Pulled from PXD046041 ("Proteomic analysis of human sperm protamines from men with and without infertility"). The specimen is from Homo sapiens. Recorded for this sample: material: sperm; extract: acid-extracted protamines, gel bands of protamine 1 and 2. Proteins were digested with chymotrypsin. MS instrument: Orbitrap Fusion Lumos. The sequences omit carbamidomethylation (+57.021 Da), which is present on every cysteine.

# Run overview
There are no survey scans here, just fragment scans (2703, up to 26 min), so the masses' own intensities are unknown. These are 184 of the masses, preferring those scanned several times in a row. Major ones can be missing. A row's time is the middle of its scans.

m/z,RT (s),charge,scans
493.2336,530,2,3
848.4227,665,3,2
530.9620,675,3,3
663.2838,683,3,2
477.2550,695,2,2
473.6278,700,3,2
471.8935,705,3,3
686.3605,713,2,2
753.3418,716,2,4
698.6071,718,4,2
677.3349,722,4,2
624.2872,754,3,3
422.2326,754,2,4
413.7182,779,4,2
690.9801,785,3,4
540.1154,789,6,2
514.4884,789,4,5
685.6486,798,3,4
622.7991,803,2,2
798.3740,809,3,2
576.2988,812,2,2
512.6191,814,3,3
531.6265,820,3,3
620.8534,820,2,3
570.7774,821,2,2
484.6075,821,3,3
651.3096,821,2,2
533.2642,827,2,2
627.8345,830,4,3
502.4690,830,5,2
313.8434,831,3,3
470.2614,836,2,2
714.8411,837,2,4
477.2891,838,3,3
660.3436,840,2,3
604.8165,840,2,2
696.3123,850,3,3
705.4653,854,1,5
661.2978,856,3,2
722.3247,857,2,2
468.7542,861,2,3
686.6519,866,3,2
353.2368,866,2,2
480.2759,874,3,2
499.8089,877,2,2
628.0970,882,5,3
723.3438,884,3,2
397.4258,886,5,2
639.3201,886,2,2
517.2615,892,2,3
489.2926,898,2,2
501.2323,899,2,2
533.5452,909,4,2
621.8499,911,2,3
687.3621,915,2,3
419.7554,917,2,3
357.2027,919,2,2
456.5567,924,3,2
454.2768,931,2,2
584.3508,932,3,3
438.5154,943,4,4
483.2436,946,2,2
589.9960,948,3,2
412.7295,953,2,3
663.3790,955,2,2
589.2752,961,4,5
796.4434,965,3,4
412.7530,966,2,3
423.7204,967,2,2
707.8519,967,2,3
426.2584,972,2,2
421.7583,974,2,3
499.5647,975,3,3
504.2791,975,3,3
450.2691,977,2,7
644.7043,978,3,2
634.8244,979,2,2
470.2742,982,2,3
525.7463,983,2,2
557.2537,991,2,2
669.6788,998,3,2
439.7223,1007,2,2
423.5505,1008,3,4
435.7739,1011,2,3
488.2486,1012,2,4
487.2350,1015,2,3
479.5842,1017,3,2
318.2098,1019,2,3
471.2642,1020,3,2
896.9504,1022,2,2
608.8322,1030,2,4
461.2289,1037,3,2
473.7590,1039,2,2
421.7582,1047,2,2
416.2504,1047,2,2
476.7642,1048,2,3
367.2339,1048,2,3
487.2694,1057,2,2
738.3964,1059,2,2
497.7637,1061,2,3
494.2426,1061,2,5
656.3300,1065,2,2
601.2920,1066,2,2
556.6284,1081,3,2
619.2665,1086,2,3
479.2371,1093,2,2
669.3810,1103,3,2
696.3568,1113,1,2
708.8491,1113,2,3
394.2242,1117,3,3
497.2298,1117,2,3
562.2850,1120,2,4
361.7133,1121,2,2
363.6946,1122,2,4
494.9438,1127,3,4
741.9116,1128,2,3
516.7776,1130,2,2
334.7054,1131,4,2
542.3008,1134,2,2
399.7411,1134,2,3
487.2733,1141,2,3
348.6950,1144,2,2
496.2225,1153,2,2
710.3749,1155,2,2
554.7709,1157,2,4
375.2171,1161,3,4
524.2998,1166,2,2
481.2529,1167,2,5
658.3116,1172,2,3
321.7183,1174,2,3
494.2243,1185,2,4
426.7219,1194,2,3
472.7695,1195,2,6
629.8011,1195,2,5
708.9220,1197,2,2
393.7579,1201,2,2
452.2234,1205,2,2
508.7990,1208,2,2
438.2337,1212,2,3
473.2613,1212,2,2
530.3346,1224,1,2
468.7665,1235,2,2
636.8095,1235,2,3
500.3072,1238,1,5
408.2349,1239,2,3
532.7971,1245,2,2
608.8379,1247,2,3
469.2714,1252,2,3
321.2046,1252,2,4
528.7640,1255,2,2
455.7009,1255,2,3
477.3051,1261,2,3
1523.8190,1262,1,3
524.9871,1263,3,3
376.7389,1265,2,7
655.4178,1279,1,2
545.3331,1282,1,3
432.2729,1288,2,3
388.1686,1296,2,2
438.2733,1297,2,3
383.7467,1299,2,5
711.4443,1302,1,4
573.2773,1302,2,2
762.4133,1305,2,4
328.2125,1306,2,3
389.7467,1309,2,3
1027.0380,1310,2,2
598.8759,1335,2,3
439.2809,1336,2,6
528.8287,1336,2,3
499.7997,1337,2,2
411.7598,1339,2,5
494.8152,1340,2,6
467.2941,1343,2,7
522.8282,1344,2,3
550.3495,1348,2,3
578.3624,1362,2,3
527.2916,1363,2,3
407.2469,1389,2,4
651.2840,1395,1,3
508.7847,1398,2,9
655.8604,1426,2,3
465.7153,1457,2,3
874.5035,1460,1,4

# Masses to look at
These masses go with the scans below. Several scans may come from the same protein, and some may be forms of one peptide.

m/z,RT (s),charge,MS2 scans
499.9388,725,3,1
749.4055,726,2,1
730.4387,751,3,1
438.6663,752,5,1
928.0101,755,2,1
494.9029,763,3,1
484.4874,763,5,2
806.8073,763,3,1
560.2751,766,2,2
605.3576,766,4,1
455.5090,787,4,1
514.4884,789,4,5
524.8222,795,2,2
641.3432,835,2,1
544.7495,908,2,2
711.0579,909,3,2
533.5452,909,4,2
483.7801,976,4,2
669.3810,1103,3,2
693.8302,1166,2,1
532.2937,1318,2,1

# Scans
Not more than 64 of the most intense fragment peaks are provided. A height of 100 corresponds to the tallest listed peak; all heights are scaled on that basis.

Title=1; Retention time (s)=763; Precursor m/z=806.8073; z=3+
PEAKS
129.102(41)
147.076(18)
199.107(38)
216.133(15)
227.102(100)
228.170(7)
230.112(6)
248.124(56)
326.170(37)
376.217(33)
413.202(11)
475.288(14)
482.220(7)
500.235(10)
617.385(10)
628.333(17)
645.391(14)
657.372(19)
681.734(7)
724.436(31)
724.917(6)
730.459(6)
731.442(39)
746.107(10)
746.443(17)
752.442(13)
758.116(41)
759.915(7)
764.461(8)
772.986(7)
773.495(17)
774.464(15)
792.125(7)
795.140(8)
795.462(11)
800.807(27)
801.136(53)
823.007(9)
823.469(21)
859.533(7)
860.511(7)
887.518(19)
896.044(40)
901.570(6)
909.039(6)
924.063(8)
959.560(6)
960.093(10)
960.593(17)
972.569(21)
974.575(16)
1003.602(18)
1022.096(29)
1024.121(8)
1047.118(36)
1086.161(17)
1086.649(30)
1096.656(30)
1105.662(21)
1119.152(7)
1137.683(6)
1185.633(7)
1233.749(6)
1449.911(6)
Interpretation: PEVSSKGATISKKGFKKAVVKTQ (very high, 99%)
Marked peaks: {"y1": 147.08, "a2": 199.11, "internal SK": 216.13, "b2": 227.10, "internal VK": 228.17, "y2-H2O": 230.11, "y2": 248.12, "b3": 326.17, "y3": 376.22, "b4": 413.20, "y4": 475.29, "b5-H2O": 482.22, "b5": 500.24, "y11++": 617.39, "b6": 628.33, "y6": 645.39, "b13++": 657.37, "y21+++": 731.44, "y14-NH3++": 772.99, "y7": 773.50, "prec-H2O+++": 800.81, "prec-NH3+++": 801.14, "y15-H2O++": 823.01, "b16++": 823.47, "b17++": 887.52, "y17++": 896.04, "y8": 901.57, "y18++": 960.09, "y18++ 13C": 960.59, "b19++": 972.57, "y19++": 1003.60, "b20++": 1022.10, "y20++": 1047.12, "b21++": 1086.16, "y21++": 1096.66, "y10": 1105.66, "b12": 1185.63, "y11": 1233.75}

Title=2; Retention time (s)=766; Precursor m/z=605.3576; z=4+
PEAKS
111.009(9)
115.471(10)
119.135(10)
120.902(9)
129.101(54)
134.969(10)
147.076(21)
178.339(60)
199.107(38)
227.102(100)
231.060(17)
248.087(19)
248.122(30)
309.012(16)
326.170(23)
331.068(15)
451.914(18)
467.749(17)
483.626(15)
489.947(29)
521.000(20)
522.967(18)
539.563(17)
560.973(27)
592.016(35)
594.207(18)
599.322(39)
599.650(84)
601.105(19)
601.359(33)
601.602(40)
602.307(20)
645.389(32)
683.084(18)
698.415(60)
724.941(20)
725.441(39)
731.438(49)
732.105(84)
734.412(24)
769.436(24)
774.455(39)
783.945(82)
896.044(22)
Same neutral mass as scan 1, in a different charge state and at about the same time. The peaks in common include scan 1's b2, b3, y1, y2, y6, y17++ and y21+++.
Interpretation: PEVSSKGATISKKGFKKAVVKTQ (high, 90%)
Marked peaks: {"y1": 147.08, "a2": 199.11, "b2": 227.10, "y2": 248.12, "b3": 326.17, "b17+++": 592.02, "prec-NH3++++": 601.11, "prec-NH3++++ 13C": 601.36, "y6": 645.39, "y20+++": 698.42, "y13++": 724.94, "y21+++": 731.44, "y22+++": 774.46, "y17++": 896.04}

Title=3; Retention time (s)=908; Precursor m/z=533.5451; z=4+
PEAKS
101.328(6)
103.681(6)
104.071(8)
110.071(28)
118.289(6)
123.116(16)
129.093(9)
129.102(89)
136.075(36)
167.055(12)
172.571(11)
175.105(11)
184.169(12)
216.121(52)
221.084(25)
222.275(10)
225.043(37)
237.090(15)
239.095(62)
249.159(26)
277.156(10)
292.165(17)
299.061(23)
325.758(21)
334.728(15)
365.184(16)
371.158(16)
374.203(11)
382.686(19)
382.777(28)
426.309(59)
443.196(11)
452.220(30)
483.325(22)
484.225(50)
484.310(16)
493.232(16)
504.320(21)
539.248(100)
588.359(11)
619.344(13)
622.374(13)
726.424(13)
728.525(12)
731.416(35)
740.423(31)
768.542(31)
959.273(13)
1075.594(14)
Interpretation: IYKVLKQVHPDTGISSKAM(ox) (high, 90%)
Marked peaks: {"imm. H": 110.07, "imm. Y": 136.08, "y2": 237.09, "a2": 249.16, "b2": 277.16, "y3": 365.18, "internal PDTG": 371.16, "internal SSKA": 374.20, "y4": 452.22, "b4": 504.32, "y5": 539.25, "b13-H2O++": 731.42, "b13++": 740.42}

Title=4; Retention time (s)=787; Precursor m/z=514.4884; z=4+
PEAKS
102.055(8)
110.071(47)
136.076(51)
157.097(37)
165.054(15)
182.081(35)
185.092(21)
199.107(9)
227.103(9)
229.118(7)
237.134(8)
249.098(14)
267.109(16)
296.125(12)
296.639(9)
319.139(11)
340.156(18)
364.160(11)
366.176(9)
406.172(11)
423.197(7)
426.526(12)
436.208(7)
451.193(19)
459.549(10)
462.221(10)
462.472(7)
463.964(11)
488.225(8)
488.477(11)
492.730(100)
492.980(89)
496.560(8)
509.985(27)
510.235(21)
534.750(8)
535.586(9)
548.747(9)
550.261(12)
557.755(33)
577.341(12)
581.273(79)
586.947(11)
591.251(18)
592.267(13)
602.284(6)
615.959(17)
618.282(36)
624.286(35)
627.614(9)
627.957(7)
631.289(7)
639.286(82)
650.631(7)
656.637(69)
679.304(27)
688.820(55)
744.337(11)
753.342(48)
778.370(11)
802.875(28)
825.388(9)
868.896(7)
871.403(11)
Interpretation: SPEHVEVYERTHGQSHY (very high, 99%)
Marked peaks: {"imm. E": 102.06, "imm. H": 110.07, "imm. Y": 136.08, "a2": 157.10, "y1": 182.08, "b2": 185.09, "internal PE-CO": 199.11, "internal PE": 227.10, "internal VE": 229.12, "internal HV": 237.13, "internal EH-H2O": 249.10, "internal EH": 267.11, "y2": 319.14, "b6++": 340.16, "internal PEH": 364.16, "internal EHV": 366.18, "y3": 406.17, "a4": 423.20, "y10+++": 426.53, "y14++++": 436.21, "b4": 451.19, "y11+++": 459.55, "b8-H2O++": 462.22, "y16++++": 492.73, "y16++++ 13C": 492.98, "prec-H2O++++": 509.99, "prec-NH3++++": 510.24, "y13+++": 535.59, "y9-H2O++": 548.75, "b5": 550.26, "y9++": 557.76, "y14+++": 581.27, "y5": 591.25, "y15+++": 624.29, "y10++": 639.29, "y16+++": 656.64, "b6": 679.30, "y11++": 688.82, "y12-H2O++": 744.34, "y12++": 753.34, "b7": 778.37, "y13++": 802.88, "b14++": 825.39, "b15++": 868.90, "y14++": 871.40}

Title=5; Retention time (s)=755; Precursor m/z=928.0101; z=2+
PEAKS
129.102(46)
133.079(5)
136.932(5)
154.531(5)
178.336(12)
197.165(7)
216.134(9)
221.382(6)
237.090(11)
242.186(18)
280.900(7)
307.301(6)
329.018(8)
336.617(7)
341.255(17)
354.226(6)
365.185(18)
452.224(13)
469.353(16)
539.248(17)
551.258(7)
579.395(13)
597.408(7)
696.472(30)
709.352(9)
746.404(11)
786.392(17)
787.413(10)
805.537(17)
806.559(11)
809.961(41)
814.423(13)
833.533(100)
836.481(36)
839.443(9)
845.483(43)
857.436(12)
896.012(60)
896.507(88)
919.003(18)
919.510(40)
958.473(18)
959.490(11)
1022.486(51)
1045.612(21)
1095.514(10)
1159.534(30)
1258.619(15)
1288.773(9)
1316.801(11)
Relative to scan 3, this peptide measures about 276.15 Da lighter. Recurring here: that scan's y2, y3, y4 and y5.
Interpretation: KVLKQVHPDTGISSKAM(ox) (very high, 99%)
Marked peaks: {"internal SK": 216.13, "y2": 237.09, "internal LK": 242.19, "b3": 341.26, "y3": 365.19, "y4": 452.22, "b4": 469.35, "y5": 539.25, "b5-H2O": 579.40, "b5": 597.41, "b6": 696.47, "y7": 709.35, "y8-CH4SO": 746.40, "a7": 805.54, "b15++": 809.96, "y15++": 814.42, "b7": 833.53, "b16-H2O++": 836.48, "b16++": 845.48, "prec-CH4SO++": 896.01, "prec-CH4SO++ 13C": 896.51, "prec-H2O++": 919.00, "y10": 1022.49, "b9": 1045.61, "y11": 1159.53, "y12": 1258.62}

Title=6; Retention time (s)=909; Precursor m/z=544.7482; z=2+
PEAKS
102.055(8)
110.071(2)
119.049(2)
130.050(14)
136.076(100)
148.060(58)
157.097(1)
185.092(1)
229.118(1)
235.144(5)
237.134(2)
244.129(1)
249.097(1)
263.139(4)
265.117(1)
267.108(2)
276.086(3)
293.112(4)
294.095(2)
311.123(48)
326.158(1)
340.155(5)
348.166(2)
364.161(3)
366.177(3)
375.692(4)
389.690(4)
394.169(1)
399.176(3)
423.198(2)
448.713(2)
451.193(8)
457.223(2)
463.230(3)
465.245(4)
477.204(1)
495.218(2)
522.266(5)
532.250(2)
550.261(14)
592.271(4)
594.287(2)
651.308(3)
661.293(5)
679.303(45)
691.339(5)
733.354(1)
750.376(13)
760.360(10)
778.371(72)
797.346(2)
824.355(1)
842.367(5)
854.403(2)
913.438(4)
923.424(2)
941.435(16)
Relative to scan 4, this peptide measures about 966.44 Da lighter. Recurring here: that scan's b2, b4, b5, b6, b6++ and b7.
Interpretation: SPEHVEVYE (very high, 99%)
Marked peaks: {"imm. E": 102.06, "imm. H": 110.07, "y1-H2O": 130.05, "imm. Y": 136.08, "y1": 148.06, "a2": 157.10, "b2": 185.09, "internal VE": 229.12, "internal VY-CO": 235.14, "internal HV": 237.13, "internal EH-H2O": 249.10, "internal VY": 263.14, "internal EH": 267.11, "y2-H2O": 293.11, "y2": 311.12, "b6++": 340.16, "internal EHV-H2O": 348.17, "internal PEH": 364.16, "internal EHV": 366.18, "b7++": 389.69, "a4": 423.20, "b4": 451.19, "internal PEHV": 463.23, "internal HVEV": 465.25, "internal EHVE": 495.22, "a5": 522.27, "b5-H2O": 532.25, "b5": 550.26, "internal PEHVE": 592.27, "a6": 651.31, "b6-H2O": 661.29, "b6": 679.30, "internal PEHVEV": 691.34, "a7": 750.38, "b7-H2O": 760.36, "b7": 778.37, "a8": 913.44, "b8-H2O": 923.42, "b8": 941.44}

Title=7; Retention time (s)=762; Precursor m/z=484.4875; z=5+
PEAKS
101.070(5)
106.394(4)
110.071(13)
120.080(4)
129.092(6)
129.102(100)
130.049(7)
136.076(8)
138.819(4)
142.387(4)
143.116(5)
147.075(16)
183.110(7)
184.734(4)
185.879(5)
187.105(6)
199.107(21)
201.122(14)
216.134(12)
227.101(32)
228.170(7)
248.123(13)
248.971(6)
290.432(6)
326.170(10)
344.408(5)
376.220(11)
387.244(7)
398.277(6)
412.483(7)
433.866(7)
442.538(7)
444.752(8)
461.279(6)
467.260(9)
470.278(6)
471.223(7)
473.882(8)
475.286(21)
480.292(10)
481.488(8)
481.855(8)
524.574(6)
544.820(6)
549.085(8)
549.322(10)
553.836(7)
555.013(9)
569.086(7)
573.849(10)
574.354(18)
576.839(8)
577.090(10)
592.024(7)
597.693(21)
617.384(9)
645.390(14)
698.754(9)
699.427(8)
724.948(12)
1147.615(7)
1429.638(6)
The same neutral mass as scan 2, in a different charge state and at about the same time. Recurring here: that scan's b2, b3, y1, y2, y6 and y13++.
Interpretation: PEVSSKGATISKKGFKKAVVKTQ (very high, 99%)
Marked peaks: {"imm. Q": 101.07, "imm. F": 120.08, "y1-NH3": 130.05, "y1": 147.08, "a2": 199.11, "b2": 227.10, "y2": 248.12, "b3": 326.17, "y3": 376.22, "y7++": 387.24, "internal KAVV": 398.28, "y4": 475.29, "y10-NH3++": 544.82, "y15+++": 555.01, "y5": 574.35, "y17+++": 597.69, "y11++": 617.38, "y6": 645.39, "y13++": 724.95}

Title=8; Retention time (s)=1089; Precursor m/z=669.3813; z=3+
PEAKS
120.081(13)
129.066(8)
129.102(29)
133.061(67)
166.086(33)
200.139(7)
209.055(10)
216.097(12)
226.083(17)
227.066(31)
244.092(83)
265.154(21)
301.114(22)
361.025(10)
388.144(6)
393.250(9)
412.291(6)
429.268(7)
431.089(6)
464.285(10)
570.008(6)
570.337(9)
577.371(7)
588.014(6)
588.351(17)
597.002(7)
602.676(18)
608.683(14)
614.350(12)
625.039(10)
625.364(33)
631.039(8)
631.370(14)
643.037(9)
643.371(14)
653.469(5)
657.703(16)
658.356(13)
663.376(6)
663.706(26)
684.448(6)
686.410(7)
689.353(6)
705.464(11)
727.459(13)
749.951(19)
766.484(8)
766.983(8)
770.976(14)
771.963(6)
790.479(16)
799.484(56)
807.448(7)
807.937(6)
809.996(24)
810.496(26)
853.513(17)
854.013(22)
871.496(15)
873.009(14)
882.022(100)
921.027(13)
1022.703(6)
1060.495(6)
Interpretation: DQGSSSEKIQKLKIAKVF (very high, 99%)
Marked peaks: {"imm. F": 120.08, "y1": 166.09, "internal AK": 200.14, "a2": 216.10, "b2-H2O": 226.08, "b2-NH3": 227.07, "b2": 244.09, "y2": 265.15, "b3": 301.11, "b4": 388.14, "y3": 393.25, "internal IAKV": 412.29, "y4": 464.29, "y5": 577.37, "y16+++": 588.35, "y17+++": 631.04, "y17+++ 13C": 631.37, "prec-H2O+++": 663.38, "prec-NH3+++": 663.71, "y6": 705.46, "y13++": 766.48, "y13++ 13C": 766.98, "b15++": 807.45, "y14++": 810.00, "y14++ 13C": 810.50, "y15++": 853.51, "y15++ 13C": 854.01, "b16++": 871.50, "y16-H2O++": 873.01, "y16++": 882.02, "b17++": 921.03, "b10": 1060.50}

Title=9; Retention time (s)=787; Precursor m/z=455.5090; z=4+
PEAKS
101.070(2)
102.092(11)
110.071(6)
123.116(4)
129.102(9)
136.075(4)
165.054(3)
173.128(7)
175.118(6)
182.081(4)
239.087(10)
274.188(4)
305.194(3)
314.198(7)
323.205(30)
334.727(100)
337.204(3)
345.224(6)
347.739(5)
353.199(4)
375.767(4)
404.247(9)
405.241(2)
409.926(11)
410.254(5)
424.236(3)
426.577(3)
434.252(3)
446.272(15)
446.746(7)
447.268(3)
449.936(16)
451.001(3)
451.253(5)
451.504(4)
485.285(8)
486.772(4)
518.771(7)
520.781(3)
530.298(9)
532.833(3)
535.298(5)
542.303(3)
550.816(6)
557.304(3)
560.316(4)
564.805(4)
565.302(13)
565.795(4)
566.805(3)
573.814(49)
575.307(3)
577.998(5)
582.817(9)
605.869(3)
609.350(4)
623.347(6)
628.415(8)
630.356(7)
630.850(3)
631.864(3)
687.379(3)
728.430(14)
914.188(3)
Interpretation: SKRSTISSREIQTAVR (very high, 99%)
Marked peaks: {"imm. Q": 101.07, "y1": 175.12, "y2": 274.19, "b6++": 337.20, "y3": 345.22, "b8++": 424.24, "y4": 446.27, "prec-H2O++++": 451.00, "prec-NH3++++": 451.25, "prec-NH3++++ 13C": 451.50, "y9++": 530.30, "y14+++": 535.30, "b5-H2O": 542.30, "y5-NH3": 557.30, "b5": 560.32, "y10-H2O++": 564.81, "y10-NH3++": 565.30, "b10++": 566.81, "y10++": 573.81, "y15+++": 578.00, "b11++": 623.35, "y11++": 630.36, "b12++": 687.38}

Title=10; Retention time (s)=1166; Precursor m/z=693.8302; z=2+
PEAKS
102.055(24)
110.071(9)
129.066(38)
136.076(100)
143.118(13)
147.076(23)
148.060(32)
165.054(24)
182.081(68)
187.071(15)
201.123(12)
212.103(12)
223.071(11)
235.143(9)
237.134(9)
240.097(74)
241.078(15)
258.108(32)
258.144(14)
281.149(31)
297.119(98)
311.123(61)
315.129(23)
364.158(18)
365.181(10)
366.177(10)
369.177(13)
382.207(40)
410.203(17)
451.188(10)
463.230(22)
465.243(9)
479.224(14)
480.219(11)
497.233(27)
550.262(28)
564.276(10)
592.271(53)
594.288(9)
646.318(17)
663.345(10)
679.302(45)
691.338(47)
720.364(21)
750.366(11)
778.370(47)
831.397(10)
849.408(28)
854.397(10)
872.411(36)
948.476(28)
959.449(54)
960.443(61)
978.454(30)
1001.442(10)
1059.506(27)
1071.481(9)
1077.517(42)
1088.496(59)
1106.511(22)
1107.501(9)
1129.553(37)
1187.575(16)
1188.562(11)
Interpretation: EQGLSPEHVEVY (very high, 99%)
Marked peaks: {"a1": 102.06, "imm. H": 110.07, "imm. Y": 136.08, "y1": 182.08, "internal LS": 201.12, "internal HV": 237.13, "b2-H2O": 240.10, "b2-NH3": 241.08, "b2": 258.11, "internal GLS": 258.14, "y2": 281.15, "b3-H2O": 297.12, "b3": 315.13, "internal PEH": 364.16, "internal EHV": 366.18, "b4-H2O": 410.20, "internal PEHV": 463.23, "internal HVEV": 465.24, "b5-H2O": 497.23, "internal PEHVE": 592.27, "b6-H2O": 594.29, "y5": 646.32, "internal PEHVEV": 691.34, "y7-H2O": 854.40, "y7": 872.41, "y8": 959.45, "b9-NH3": 960.44, "b10-H2O": 1088.50, "b10": 1106.51, "y10": 1129.55, "b11-H2O": 1187.58, "b11-NH3": 1188.56}

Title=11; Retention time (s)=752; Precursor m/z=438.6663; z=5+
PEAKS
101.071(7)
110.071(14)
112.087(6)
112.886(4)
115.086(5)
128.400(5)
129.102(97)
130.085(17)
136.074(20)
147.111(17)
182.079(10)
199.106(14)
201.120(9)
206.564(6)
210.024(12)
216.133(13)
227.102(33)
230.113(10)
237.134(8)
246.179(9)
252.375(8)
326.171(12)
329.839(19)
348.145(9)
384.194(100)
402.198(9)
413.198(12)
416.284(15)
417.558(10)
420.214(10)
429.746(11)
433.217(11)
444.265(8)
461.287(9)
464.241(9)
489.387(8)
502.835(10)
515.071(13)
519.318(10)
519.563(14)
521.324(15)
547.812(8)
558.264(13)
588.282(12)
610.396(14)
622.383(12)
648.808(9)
Compared with scan 1, the neutral mass is about 229.10 Da lighter. Recurring here: scan 1's b2, b3 and b4. Shifted by that mass, divided by the ion's charge: scan 1's y3 to 147.11 (y1 here), y4 to 246.18 (y2 here), y6 to 416.28 (y4 here), y11++ to 502.84 (y9++ here).
Interpretation: PEVSSKGATISKKGFKKAVVK (high, 90%)
Marked peaks: {"y1-H2O": 129.10, "y1-NH3": 130.09, "y1": 147.11, "a2": 199.11, "b2": 227.10, "internal GAT": 230.11, "y2": 246.18, "b3": 326.17, "b4": 413.20, "y4": 416.28, "b9-H2O++": 420.21, "internal KKGF": 461.29, "y9++": 502.84, "y15+++": 521.32, "y11++": 610.40}

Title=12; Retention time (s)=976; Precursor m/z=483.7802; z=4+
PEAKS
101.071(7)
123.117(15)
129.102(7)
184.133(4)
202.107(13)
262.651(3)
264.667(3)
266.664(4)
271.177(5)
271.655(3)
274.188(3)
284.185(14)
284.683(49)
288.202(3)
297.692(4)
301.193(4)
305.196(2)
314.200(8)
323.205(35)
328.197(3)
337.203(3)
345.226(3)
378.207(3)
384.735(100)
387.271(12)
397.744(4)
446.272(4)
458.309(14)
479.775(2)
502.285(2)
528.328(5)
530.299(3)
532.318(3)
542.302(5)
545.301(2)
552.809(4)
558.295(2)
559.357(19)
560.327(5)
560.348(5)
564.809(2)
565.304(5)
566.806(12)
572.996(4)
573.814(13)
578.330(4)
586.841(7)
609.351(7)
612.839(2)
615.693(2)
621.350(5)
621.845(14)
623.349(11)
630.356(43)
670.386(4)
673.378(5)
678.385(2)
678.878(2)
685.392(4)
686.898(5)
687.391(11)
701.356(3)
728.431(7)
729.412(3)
Against scan 9, this peptide measures about 113.08 Da heavier. Recurring here: that scan's b6++, b10++ and b11++. Shifted by that mass, divided by the ion's charge: that scan's y1 to 288.20 (y2 here), y2 to 387.27 (y3 here), y3 to 458.31 (y4 here), y4 to 559.36 (y5 here), y9++ to 586.84 (y10++ here).
Interpretation: SKRSTISSREIQTAVRL (very high, 99%)
Marked peaks: {"imm. Q": 101.07, "y2-NH3": 271.18, "b5-H2O++": 271.66, "y2": 288.20, "b6-H2O++": 328.20, "b6++": 337.20, "b10+++": 378.21, "y3": 387.27, "y4": 458.31, "b9++": 502.29, "b5-H2O": 542.30, "b10-NH3++": 558.30, "y5": 559.36, "b10++": 566.81, "y15+++": 573.00, "y10-NH3++": 578.33, "y10++": 586.84, "y16+++": 615.69, "y11-H2O++": 621.35, "y11-NH3++": 621.85, "b11++": 623.35, "y11++": 630.36, "y6-NH3": 670.39, "y12++": 686.90}

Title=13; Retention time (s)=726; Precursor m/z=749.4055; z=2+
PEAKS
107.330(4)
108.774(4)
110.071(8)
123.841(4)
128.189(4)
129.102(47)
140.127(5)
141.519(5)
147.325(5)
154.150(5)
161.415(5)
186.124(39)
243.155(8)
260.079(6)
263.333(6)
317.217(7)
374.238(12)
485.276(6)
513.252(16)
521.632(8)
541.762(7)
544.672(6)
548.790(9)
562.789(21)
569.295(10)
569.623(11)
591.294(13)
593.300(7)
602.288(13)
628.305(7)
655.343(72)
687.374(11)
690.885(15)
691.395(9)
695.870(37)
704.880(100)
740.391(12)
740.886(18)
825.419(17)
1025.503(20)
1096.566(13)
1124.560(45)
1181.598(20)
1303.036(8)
Interpretation: AKERQPDEAVGKVA (very high, 98%)
Marked peaks: {"internal GK": 186.12, "y3": 317.22, "y4": 374.24, "b4": 485.28, "b9++": 513.25, "b10++": 562.79, "b11++": 591.29, "b12++": 655.34, "b13-H2O++": 695.87, "b13++": 704.88, "prec-H2O++": 740.39, "prec-NH3++": 740.89, "b7": 825.42, "b9": 1025.50, "a10": 1096.57, "b10": 1124.56, "b11": 1181.60}

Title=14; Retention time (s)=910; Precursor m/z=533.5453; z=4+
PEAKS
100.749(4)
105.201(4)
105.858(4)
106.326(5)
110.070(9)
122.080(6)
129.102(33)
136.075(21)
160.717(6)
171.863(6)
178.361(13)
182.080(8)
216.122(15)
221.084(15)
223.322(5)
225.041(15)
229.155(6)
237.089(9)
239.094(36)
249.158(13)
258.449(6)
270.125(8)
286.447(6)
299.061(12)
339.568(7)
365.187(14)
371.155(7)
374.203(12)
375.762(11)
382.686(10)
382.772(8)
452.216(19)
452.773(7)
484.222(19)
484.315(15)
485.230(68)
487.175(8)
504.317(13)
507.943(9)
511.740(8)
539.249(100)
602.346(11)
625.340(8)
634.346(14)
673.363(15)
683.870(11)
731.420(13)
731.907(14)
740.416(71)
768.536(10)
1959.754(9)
Same precursor as scan 3 and at about the same time. Shared peaks include that scan's b4, b13++, y2, y3, y4 and y5.
Interpretation: IYKVLKQVHPDTGISSKAM(ox) (high, 90%)
Marked peaks: {"imm. H": 110.07, "imm. Y": 136.08, "y2": 237.09, "a2": 249.16, "y5++": 270.13, "y3": 365.19, "internal PDTG": 371.16, "internal SSKA": 374.20, "y4": 452.22, "b4": 504.32, "y10++": 511.74, "y5": 539.25, "y18+++": 673.36, "b13-H2O++": 731.42, "b13-NH3++": 731.91, "b13++": 740.42}

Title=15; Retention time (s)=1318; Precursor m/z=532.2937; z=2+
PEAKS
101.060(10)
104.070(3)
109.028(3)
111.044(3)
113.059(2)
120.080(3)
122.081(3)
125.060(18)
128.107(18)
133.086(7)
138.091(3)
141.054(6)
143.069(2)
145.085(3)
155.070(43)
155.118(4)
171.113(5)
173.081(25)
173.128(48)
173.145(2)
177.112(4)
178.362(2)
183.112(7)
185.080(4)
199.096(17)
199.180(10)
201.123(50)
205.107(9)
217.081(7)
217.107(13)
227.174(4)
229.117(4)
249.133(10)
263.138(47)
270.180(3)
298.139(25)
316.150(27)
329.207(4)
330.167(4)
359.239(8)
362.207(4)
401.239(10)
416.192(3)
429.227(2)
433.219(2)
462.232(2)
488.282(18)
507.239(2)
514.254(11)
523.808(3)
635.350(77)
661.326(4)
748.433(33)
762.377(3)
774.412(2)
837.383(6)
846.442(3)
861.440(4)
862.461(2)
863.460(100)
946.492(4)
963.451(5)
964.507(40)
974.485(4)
Interpretation: VTDIFERIA (very high, 99%)
Marked peaks: {"imm. F": 120.08, "a2": 173.13, "b2-H2O": 183.11, "b2": 201.12, "internal TD": 217.08, "internal DI": 229.12, "b3-H2O": 298.14, "b3": 316.15, "internal TDI": 330.17, "y3": 359.24, "internal FER": 433.22, "y4": 488.28, "y5": 635.35, "y6": 748.43, "y7-NH3": 846.44, "b7": 861.44, "y7": 863.46, "y8-H2O": 946.49, "y8": 964.51}

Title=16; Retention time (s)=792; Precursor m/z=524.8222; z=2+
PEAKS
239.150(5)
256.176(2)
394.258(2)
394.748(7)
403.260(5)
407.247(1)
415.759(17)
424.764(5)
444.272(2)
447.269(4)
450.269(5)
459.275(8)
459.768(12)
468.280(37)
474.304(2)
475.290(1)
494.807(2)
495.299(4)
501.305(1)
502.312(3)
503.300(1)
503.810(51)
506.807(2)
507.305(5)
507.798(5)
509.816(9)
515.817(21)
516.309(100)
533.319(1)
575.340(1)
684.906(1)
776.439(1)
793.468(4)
Interpretation: VRYRVRSL (very high, 99%)
Marked peaks: {"b2-NH3": 239.15, "b2": 256.18, "b6-NH3++": 407.25, "b6++": 415.76, "b7-H2O++": 450.27, "b7++": 459.28, "y4": 474.30, "y7++": 475.29, "prec-H2O++": 515.82, "prec-NH3++": 516.31, "b4": 575.34, "y6-NH3": 776.44, "y6": 793.47}

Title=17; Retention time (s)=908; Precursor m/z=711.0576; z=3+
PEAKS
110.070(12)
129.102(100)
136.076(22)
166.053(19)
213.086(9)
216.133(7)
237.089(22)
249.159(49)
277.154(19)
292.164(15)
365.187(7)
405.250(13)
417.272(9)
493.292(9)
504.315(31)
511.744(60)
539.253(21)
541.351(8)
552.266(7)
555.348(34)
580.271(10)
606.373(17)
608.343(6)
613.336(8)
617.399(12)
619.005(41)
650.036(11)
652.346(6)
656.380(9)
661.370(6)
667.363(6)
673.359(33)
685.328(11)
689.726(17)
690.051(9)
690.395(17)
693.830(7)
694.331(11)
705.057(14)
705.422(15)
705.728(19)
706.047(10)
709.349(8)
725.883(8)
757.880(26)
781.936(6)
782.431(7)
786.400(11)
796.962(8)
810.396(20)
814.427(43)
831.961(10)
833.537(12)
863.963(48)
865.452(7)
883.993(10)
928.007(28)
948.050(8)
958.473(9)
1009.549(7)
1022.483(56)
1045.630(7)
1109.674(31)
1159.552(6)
The same neutral mass as scan 3, at another charge and at about the same time. Shared peaks include that scan's b2, b4, y2, y3 and y5.
Interpretation: IYKVLKQVHPDTGISSKAM(ox) (very high, 99%)
Marked peaks: {"imm. H": 110.07, "imm. Y": 136.08, "y1": 166.05, "internal PD": 213.09, "internal SK": 216.13, "y2": 237.09, "a2": 249.16, "b2": 277.15, "internal YK": 292.16, "y3": 365.19, "b3": 405.25, "b4": 504.32, "y10++": 511.74, "y5": 539.25, "b9++": 555.35, "y11++": 580.27, "b5": 617.40, "y17+++": 619.01, "y6": 652.35, "y18+++": 673.36, "y13-NH3++": 685.33, "prec-CH4SO+++": 689.73, "y13++": 693.83, "prec-H2O+++": 705.06, "y7": 709.35, "y14-CH4SO++": 725.88, "y14++": 757.88, "y15-CH4SO++": 782.43, "b14++": 796.96, "y8": 810.40, "y15++": 814.43, "b15-NH3++": 831.96, "y16++": 863.96, "b16++": 883.99, "y17++": 928.01, "b17++": 948.05, "y18++": 1009.55, "y10": 1022.48, "b9": 1109.67, "y11": 1159.55}

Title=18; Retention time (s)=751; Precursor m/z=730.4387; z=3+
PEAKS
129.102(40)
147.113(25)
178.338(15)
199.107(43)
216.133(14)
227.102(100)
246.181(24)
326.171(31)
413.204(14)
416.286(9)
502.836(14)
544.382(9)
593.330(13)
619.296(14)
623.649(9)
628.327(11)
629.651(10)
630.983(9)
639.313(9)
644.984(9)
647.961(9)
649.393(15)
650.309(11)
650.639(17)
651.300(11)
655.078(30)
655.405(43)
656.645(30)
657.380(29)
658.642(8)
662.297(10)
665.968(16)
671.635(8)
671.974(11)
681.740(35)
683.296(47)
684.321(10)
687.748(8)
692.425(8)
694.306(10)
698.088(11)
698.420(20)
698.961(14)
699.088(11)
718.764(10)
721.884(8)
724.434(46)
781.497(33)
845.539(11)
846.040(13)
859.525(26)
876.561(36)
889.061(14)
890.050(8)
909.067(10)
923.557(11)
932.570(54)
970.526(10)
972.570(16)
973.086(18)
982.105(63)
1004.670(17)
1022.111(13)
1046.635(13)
Same neutral mass as scan 11, at another charge and at about the same time. Recurring here: scan 11's b2, b3, b4, y1, y2, y4 and y9++.
Interpretation: PEVSSKGATISKKGFKKAVVK (very high, 99%)
Marked peaks: {"y1-H2O": 129.10, "y1": 147.11, "a2": 199.11, "internal SK": 216.13, "b2": 227.10, "y2": 246.18, "b3": 326.17, "b4": 413.20, "y4": 416.29, "y9++": 502.84, "y5": 544.38, "b12++": 593.33, "b6": 628.33, "y19+++": 655.08, "b13++": 657.38, "y20+++": 698.09, "y20+++ 13C": 698.42, "prec-H2O+++": 724.43, "y15++": 781.50, "y16++": 845.54, "y16++ 13C": 846.04, "y8-NH3": 859.53, "y8": 876.56, "y17++": 889.06, "y18-H2O++": 923.56, "y18++": 932.57, "b10": 970.53, "b19++": 972.57, "y19-H2O++": 973.09, "y19++": 982.11, "y9": 1004.67, "b20++": 1022.11, "y20++": 1046.64}

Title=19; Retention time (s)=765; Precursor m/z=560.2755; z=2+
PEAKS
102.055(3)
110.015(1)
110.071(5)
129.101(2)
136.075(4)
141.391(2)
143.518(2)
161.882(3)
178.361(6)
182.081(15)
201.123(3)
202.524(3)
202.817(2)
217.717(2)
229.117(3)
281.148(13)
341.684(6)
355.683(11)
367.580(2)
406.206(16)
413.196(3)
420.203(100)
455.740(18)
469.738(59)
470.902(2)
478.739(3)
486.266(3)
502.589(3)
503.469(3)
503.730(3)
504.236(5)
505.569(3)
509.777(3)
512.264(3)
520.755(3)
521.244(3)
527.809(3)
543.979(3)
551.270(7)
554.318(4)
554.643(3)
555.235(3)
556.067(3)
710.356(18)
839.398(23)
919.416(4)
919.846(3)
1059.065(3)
Interpretation: LSERSHEVY (very high, 99%)
Marked peaks: {"imm. E": 102.06, "imm. H": 110.07, "imm. Y": 136.08, "y1": 182.08, "b2": 201.12, "internal EV": 229.12, "y2": 281.15, "b6++": 355.68, "b7++": 420.20, "b8++": 469.74, "b4": 486.27, "y8++": 503.73, "prec-H2O++": 551.27, "b6": 710.36, "b7": 839.40, "y7": 919.42}

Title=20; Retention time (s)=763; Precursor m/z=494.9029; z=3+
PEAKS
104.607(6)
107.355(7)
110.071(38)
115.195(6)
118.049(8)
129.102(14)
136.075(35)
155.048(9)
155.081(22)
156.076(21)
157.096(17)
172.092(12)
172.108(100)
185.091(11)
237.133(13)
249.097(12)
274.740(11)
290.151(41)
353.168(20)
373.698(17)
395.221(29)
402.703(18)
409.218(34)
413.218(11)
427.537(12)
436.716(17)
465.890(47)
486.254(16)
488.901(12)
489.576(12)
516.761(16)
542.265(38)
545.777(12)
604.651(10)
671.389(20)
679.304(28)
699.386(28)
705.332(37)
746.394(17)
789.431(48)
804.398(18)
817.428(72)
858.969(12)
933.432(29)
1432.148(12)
Relative to scan 6, the neutral mass is about 394.21 Da heavier. Recurring here: scan 6's b2 and b6. Shifted by that mass: that scan's y1 to 542.27 (y4 here), y2 to 705.33 (y5 here).
Interpretation: SPEHVEVYERTH (very high, 99%)
Marked peaks: {"imm. H": 110.07, "imm. Y": 136.08, "y1": 156.08, "a2": 157.10, "b2": 185.09, "y5++": 353.17, "y6++": 402.70, "y3": 413.22, "y11+++": 465.89, "prec-H2O+++": 488.90, "y8++": 516.76, "y4": 542.27, "b6": 679.30, "y5": 705.33, "y6": 804.40, "y7": 933.43}

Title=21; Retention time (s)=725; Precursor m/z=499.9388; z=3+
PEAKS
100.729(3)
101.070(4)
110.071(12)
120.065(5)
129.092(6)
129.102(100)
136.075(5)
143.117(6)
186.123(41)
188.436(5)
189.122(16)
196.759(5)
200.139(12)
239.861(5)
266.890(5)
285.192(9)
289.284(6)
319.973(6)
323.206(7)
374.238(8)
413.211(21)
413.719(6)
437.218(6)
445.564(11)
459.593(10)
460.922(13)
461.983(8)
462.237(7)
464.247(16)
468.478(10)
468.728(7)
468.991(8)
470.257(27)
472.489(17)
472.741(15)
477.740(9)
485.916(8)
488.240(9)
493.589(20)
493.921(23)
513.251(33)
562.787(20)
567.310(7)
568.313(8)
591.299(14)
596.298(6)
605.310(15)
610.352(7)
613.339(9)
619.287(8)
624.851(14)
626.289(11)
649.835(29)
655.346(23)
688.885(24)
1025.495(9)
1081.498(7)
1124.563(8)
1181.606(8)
The same neutral mass as scan 13, in a different charge state and at about the same time. The peaks in common include that scan's b9, b9++, b10, b10++, b11++, b12++ and y4.
Interpretation: AKERQPDEAVGKVA (very high, 99%)
Marked peaks: {"imm. Q": 101.07, "y2": 189.12, "b2": 200.14, "internal VGK": 285.19, "y4": 374.24, "b7++": 413.21, "b8-H2O++": 468.73, "b8++": 477.74, "b9++": 513.25, "b10++": 562.79, "b11++": 591.30, "b5": 613.34, "y12++": 649.84, "b12++": 655.35, "b9": 1025.50, "b10": 1124.56}

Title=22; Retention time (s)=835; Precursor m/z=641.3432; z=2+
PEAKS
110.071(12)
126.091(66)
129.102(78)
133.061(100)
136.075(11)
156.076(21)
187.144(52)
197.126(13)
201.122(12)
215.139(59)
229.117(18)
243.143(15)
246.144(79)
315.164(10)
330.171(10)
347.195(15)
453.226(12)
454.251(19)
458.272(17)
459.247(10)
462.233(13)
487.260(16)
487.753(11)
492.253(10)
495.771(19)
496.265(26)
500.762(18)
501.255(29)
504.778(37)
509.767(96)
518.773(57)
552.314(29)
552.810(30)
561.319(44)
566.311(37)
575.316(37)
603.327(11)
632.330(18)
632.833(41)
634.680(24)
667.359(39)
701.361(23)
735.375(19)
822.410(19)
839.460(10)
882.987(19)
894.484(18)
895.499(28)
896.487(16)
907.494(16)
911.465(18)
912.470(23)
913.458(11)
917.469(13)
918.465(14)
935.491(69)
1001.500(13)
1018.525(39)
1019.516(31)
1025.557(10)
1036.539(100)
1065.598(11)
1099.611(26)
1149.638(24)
Interpretation: KNSKYNSLTIN (very high, 99%)
Marked peaks: {"y1": 133.06, "imm. Y": 136.08, "internal LT-CO": 187.14, "internal LT-H2O": 197.13, "internal SL": 201.12, "internal LT": 215.14, "y2-NH3": 229.12, "b2": 243.14, "y2": 246.14, "internal NSL": 315.16, "y3": 347.20, "b4": 458.27, "b8-H2O++": 459.25, "b9-H2O++": 509.77, "b9++": 518.77, "b10-H2O++": 566.31, "b10++": 575.32, "b5-H2O": 603.33, "prec-H2O++": 632.33, "prec-NH3++": 632.83, "b6": 735.38, "b7": 822.41, "a8": 907.49, "b8-NH3": 918.47, "b8": 935.49, "b9-H2O": 1018.53, "b9-NH3": 1019.52, "b9": 1036.54}

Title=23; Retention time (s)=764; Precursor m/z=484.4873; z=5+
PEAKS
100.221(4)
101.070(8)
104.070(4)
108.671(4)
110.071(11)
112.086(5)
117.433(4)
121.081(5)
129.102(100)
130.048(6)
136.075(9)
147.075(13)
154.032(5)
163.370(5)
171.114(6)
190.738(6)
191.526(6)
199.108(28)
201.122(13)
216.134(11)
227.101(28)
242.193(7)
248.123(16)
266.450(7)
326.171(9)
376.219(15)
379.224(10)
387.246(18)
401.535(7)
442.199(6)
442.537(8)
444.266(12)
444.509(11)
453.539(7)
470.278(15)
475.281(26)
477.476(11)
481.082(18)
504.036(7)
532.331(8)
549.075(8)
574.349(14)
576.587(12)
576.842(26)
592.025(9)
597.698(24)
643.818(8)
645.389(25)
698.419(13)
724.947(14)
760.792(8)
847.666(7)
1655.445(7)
Same neutral mass as scan 1, at another charge and at about the same time. Recurring here: scan 1's b2, b3, y1, y2, y3, y4 and y6.
Interpretation: PEVSSKGATISKKGFKKAVVKTQ (very high, 99%)
Marked peaks: {"imm. Q": 101.07, "y1-NH3": 130.05, "y1": 147.08, "a2": 199.11, "b2": 227.10, "y2": 248.12, "b3": 326.17, "y3": 376.22, "y7++": 387.25, "y4": 475.28, "prec-NH3^5": 481.08, "y5": 574.35, "y17+++": 597.70, "y6": 645.39, "y20+++": 698.42, "y13++": 724.95}

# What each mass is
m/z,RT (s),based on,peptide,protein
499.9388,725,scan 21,AKERQPDEAVGKVA,AKAP4
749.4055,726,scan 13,AKERQPDEAVGKVA,AKAP4
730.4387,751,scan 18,PEVSSKGATISKKGFKKAVVK,H2BC1
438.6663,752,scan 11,PEVSSKGATISKKGFKKAVVK,H2BC1
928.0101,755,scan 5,KVLKQVHPDTGISSKAM(ox),H2BC1 (or a close relative)
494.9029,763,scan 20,SPEHVEVYERTH,PRM2
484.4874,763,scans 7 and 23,PEVSSKGATISKKGFKKAVVKTQ,H2BC1
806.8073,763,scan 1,PEVSSKGATISKKGFKKAVVKTQ,H2BC1
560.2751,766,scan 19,LSERSHEVY,PRM2
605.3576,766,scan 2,PEVSSKGATISKKGFKKAVVKTQ,H2BC1
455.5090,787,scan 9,SKRSTISSREIQTAVR,H2BC1
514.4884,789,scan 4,SPEHVEVYERTHGQSHY,PRM2
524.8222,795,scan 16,VRYRVRSL,PRM2
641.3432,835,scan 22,KNSKYNSLTIN,"Chymotrypsinogen A (P00766) of Bos taurus, a contaminant"
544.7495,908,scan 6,SPEHVEVYE,PRM2
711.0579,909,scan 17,IYKVLKQVHPDTGISSKAM(ox),H2BC1
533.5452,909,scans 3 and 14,IYKVLKQVHPDTGISSKAM(ox),H2BC1
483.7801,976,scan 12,SKRSTISSREIQTAVRL,H2BC1
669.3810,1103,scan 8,DQGSSSEKIQKLKIAKVF,"Chymotrypsinogen A (P00766) of Bos taurus, a contaminant"
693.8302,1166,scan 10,EQGLSPEHVEVY,PRM2
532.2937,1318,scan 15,VTDIFERIA,H2BC1

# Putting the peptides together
- Scans 1, 2, 3, 5, 7, 9, 11, 12, 14, 15, 17, 18 and 23: 7 peptides of Histone H2B type 1-A (H2BC1, Q96A08). These scans cover residues 2-24, 43-61, 68-76 and 86-102 of its 127 residues. 1 of the peptides could also come from a close relative.
- Scans 4, 6, 10, 16, 19 and 20: 6 peptides of Protamine-2 (PRM2, P04554). These scans cover residues 2-17 and 33-53 of its 102 residues.
- Scans 8 and 22: 2 peptides of Chymotrypsinogen A (P00766, Bos taurus), a common contaminant. These scans cover residues 72-100 of its 245 residues.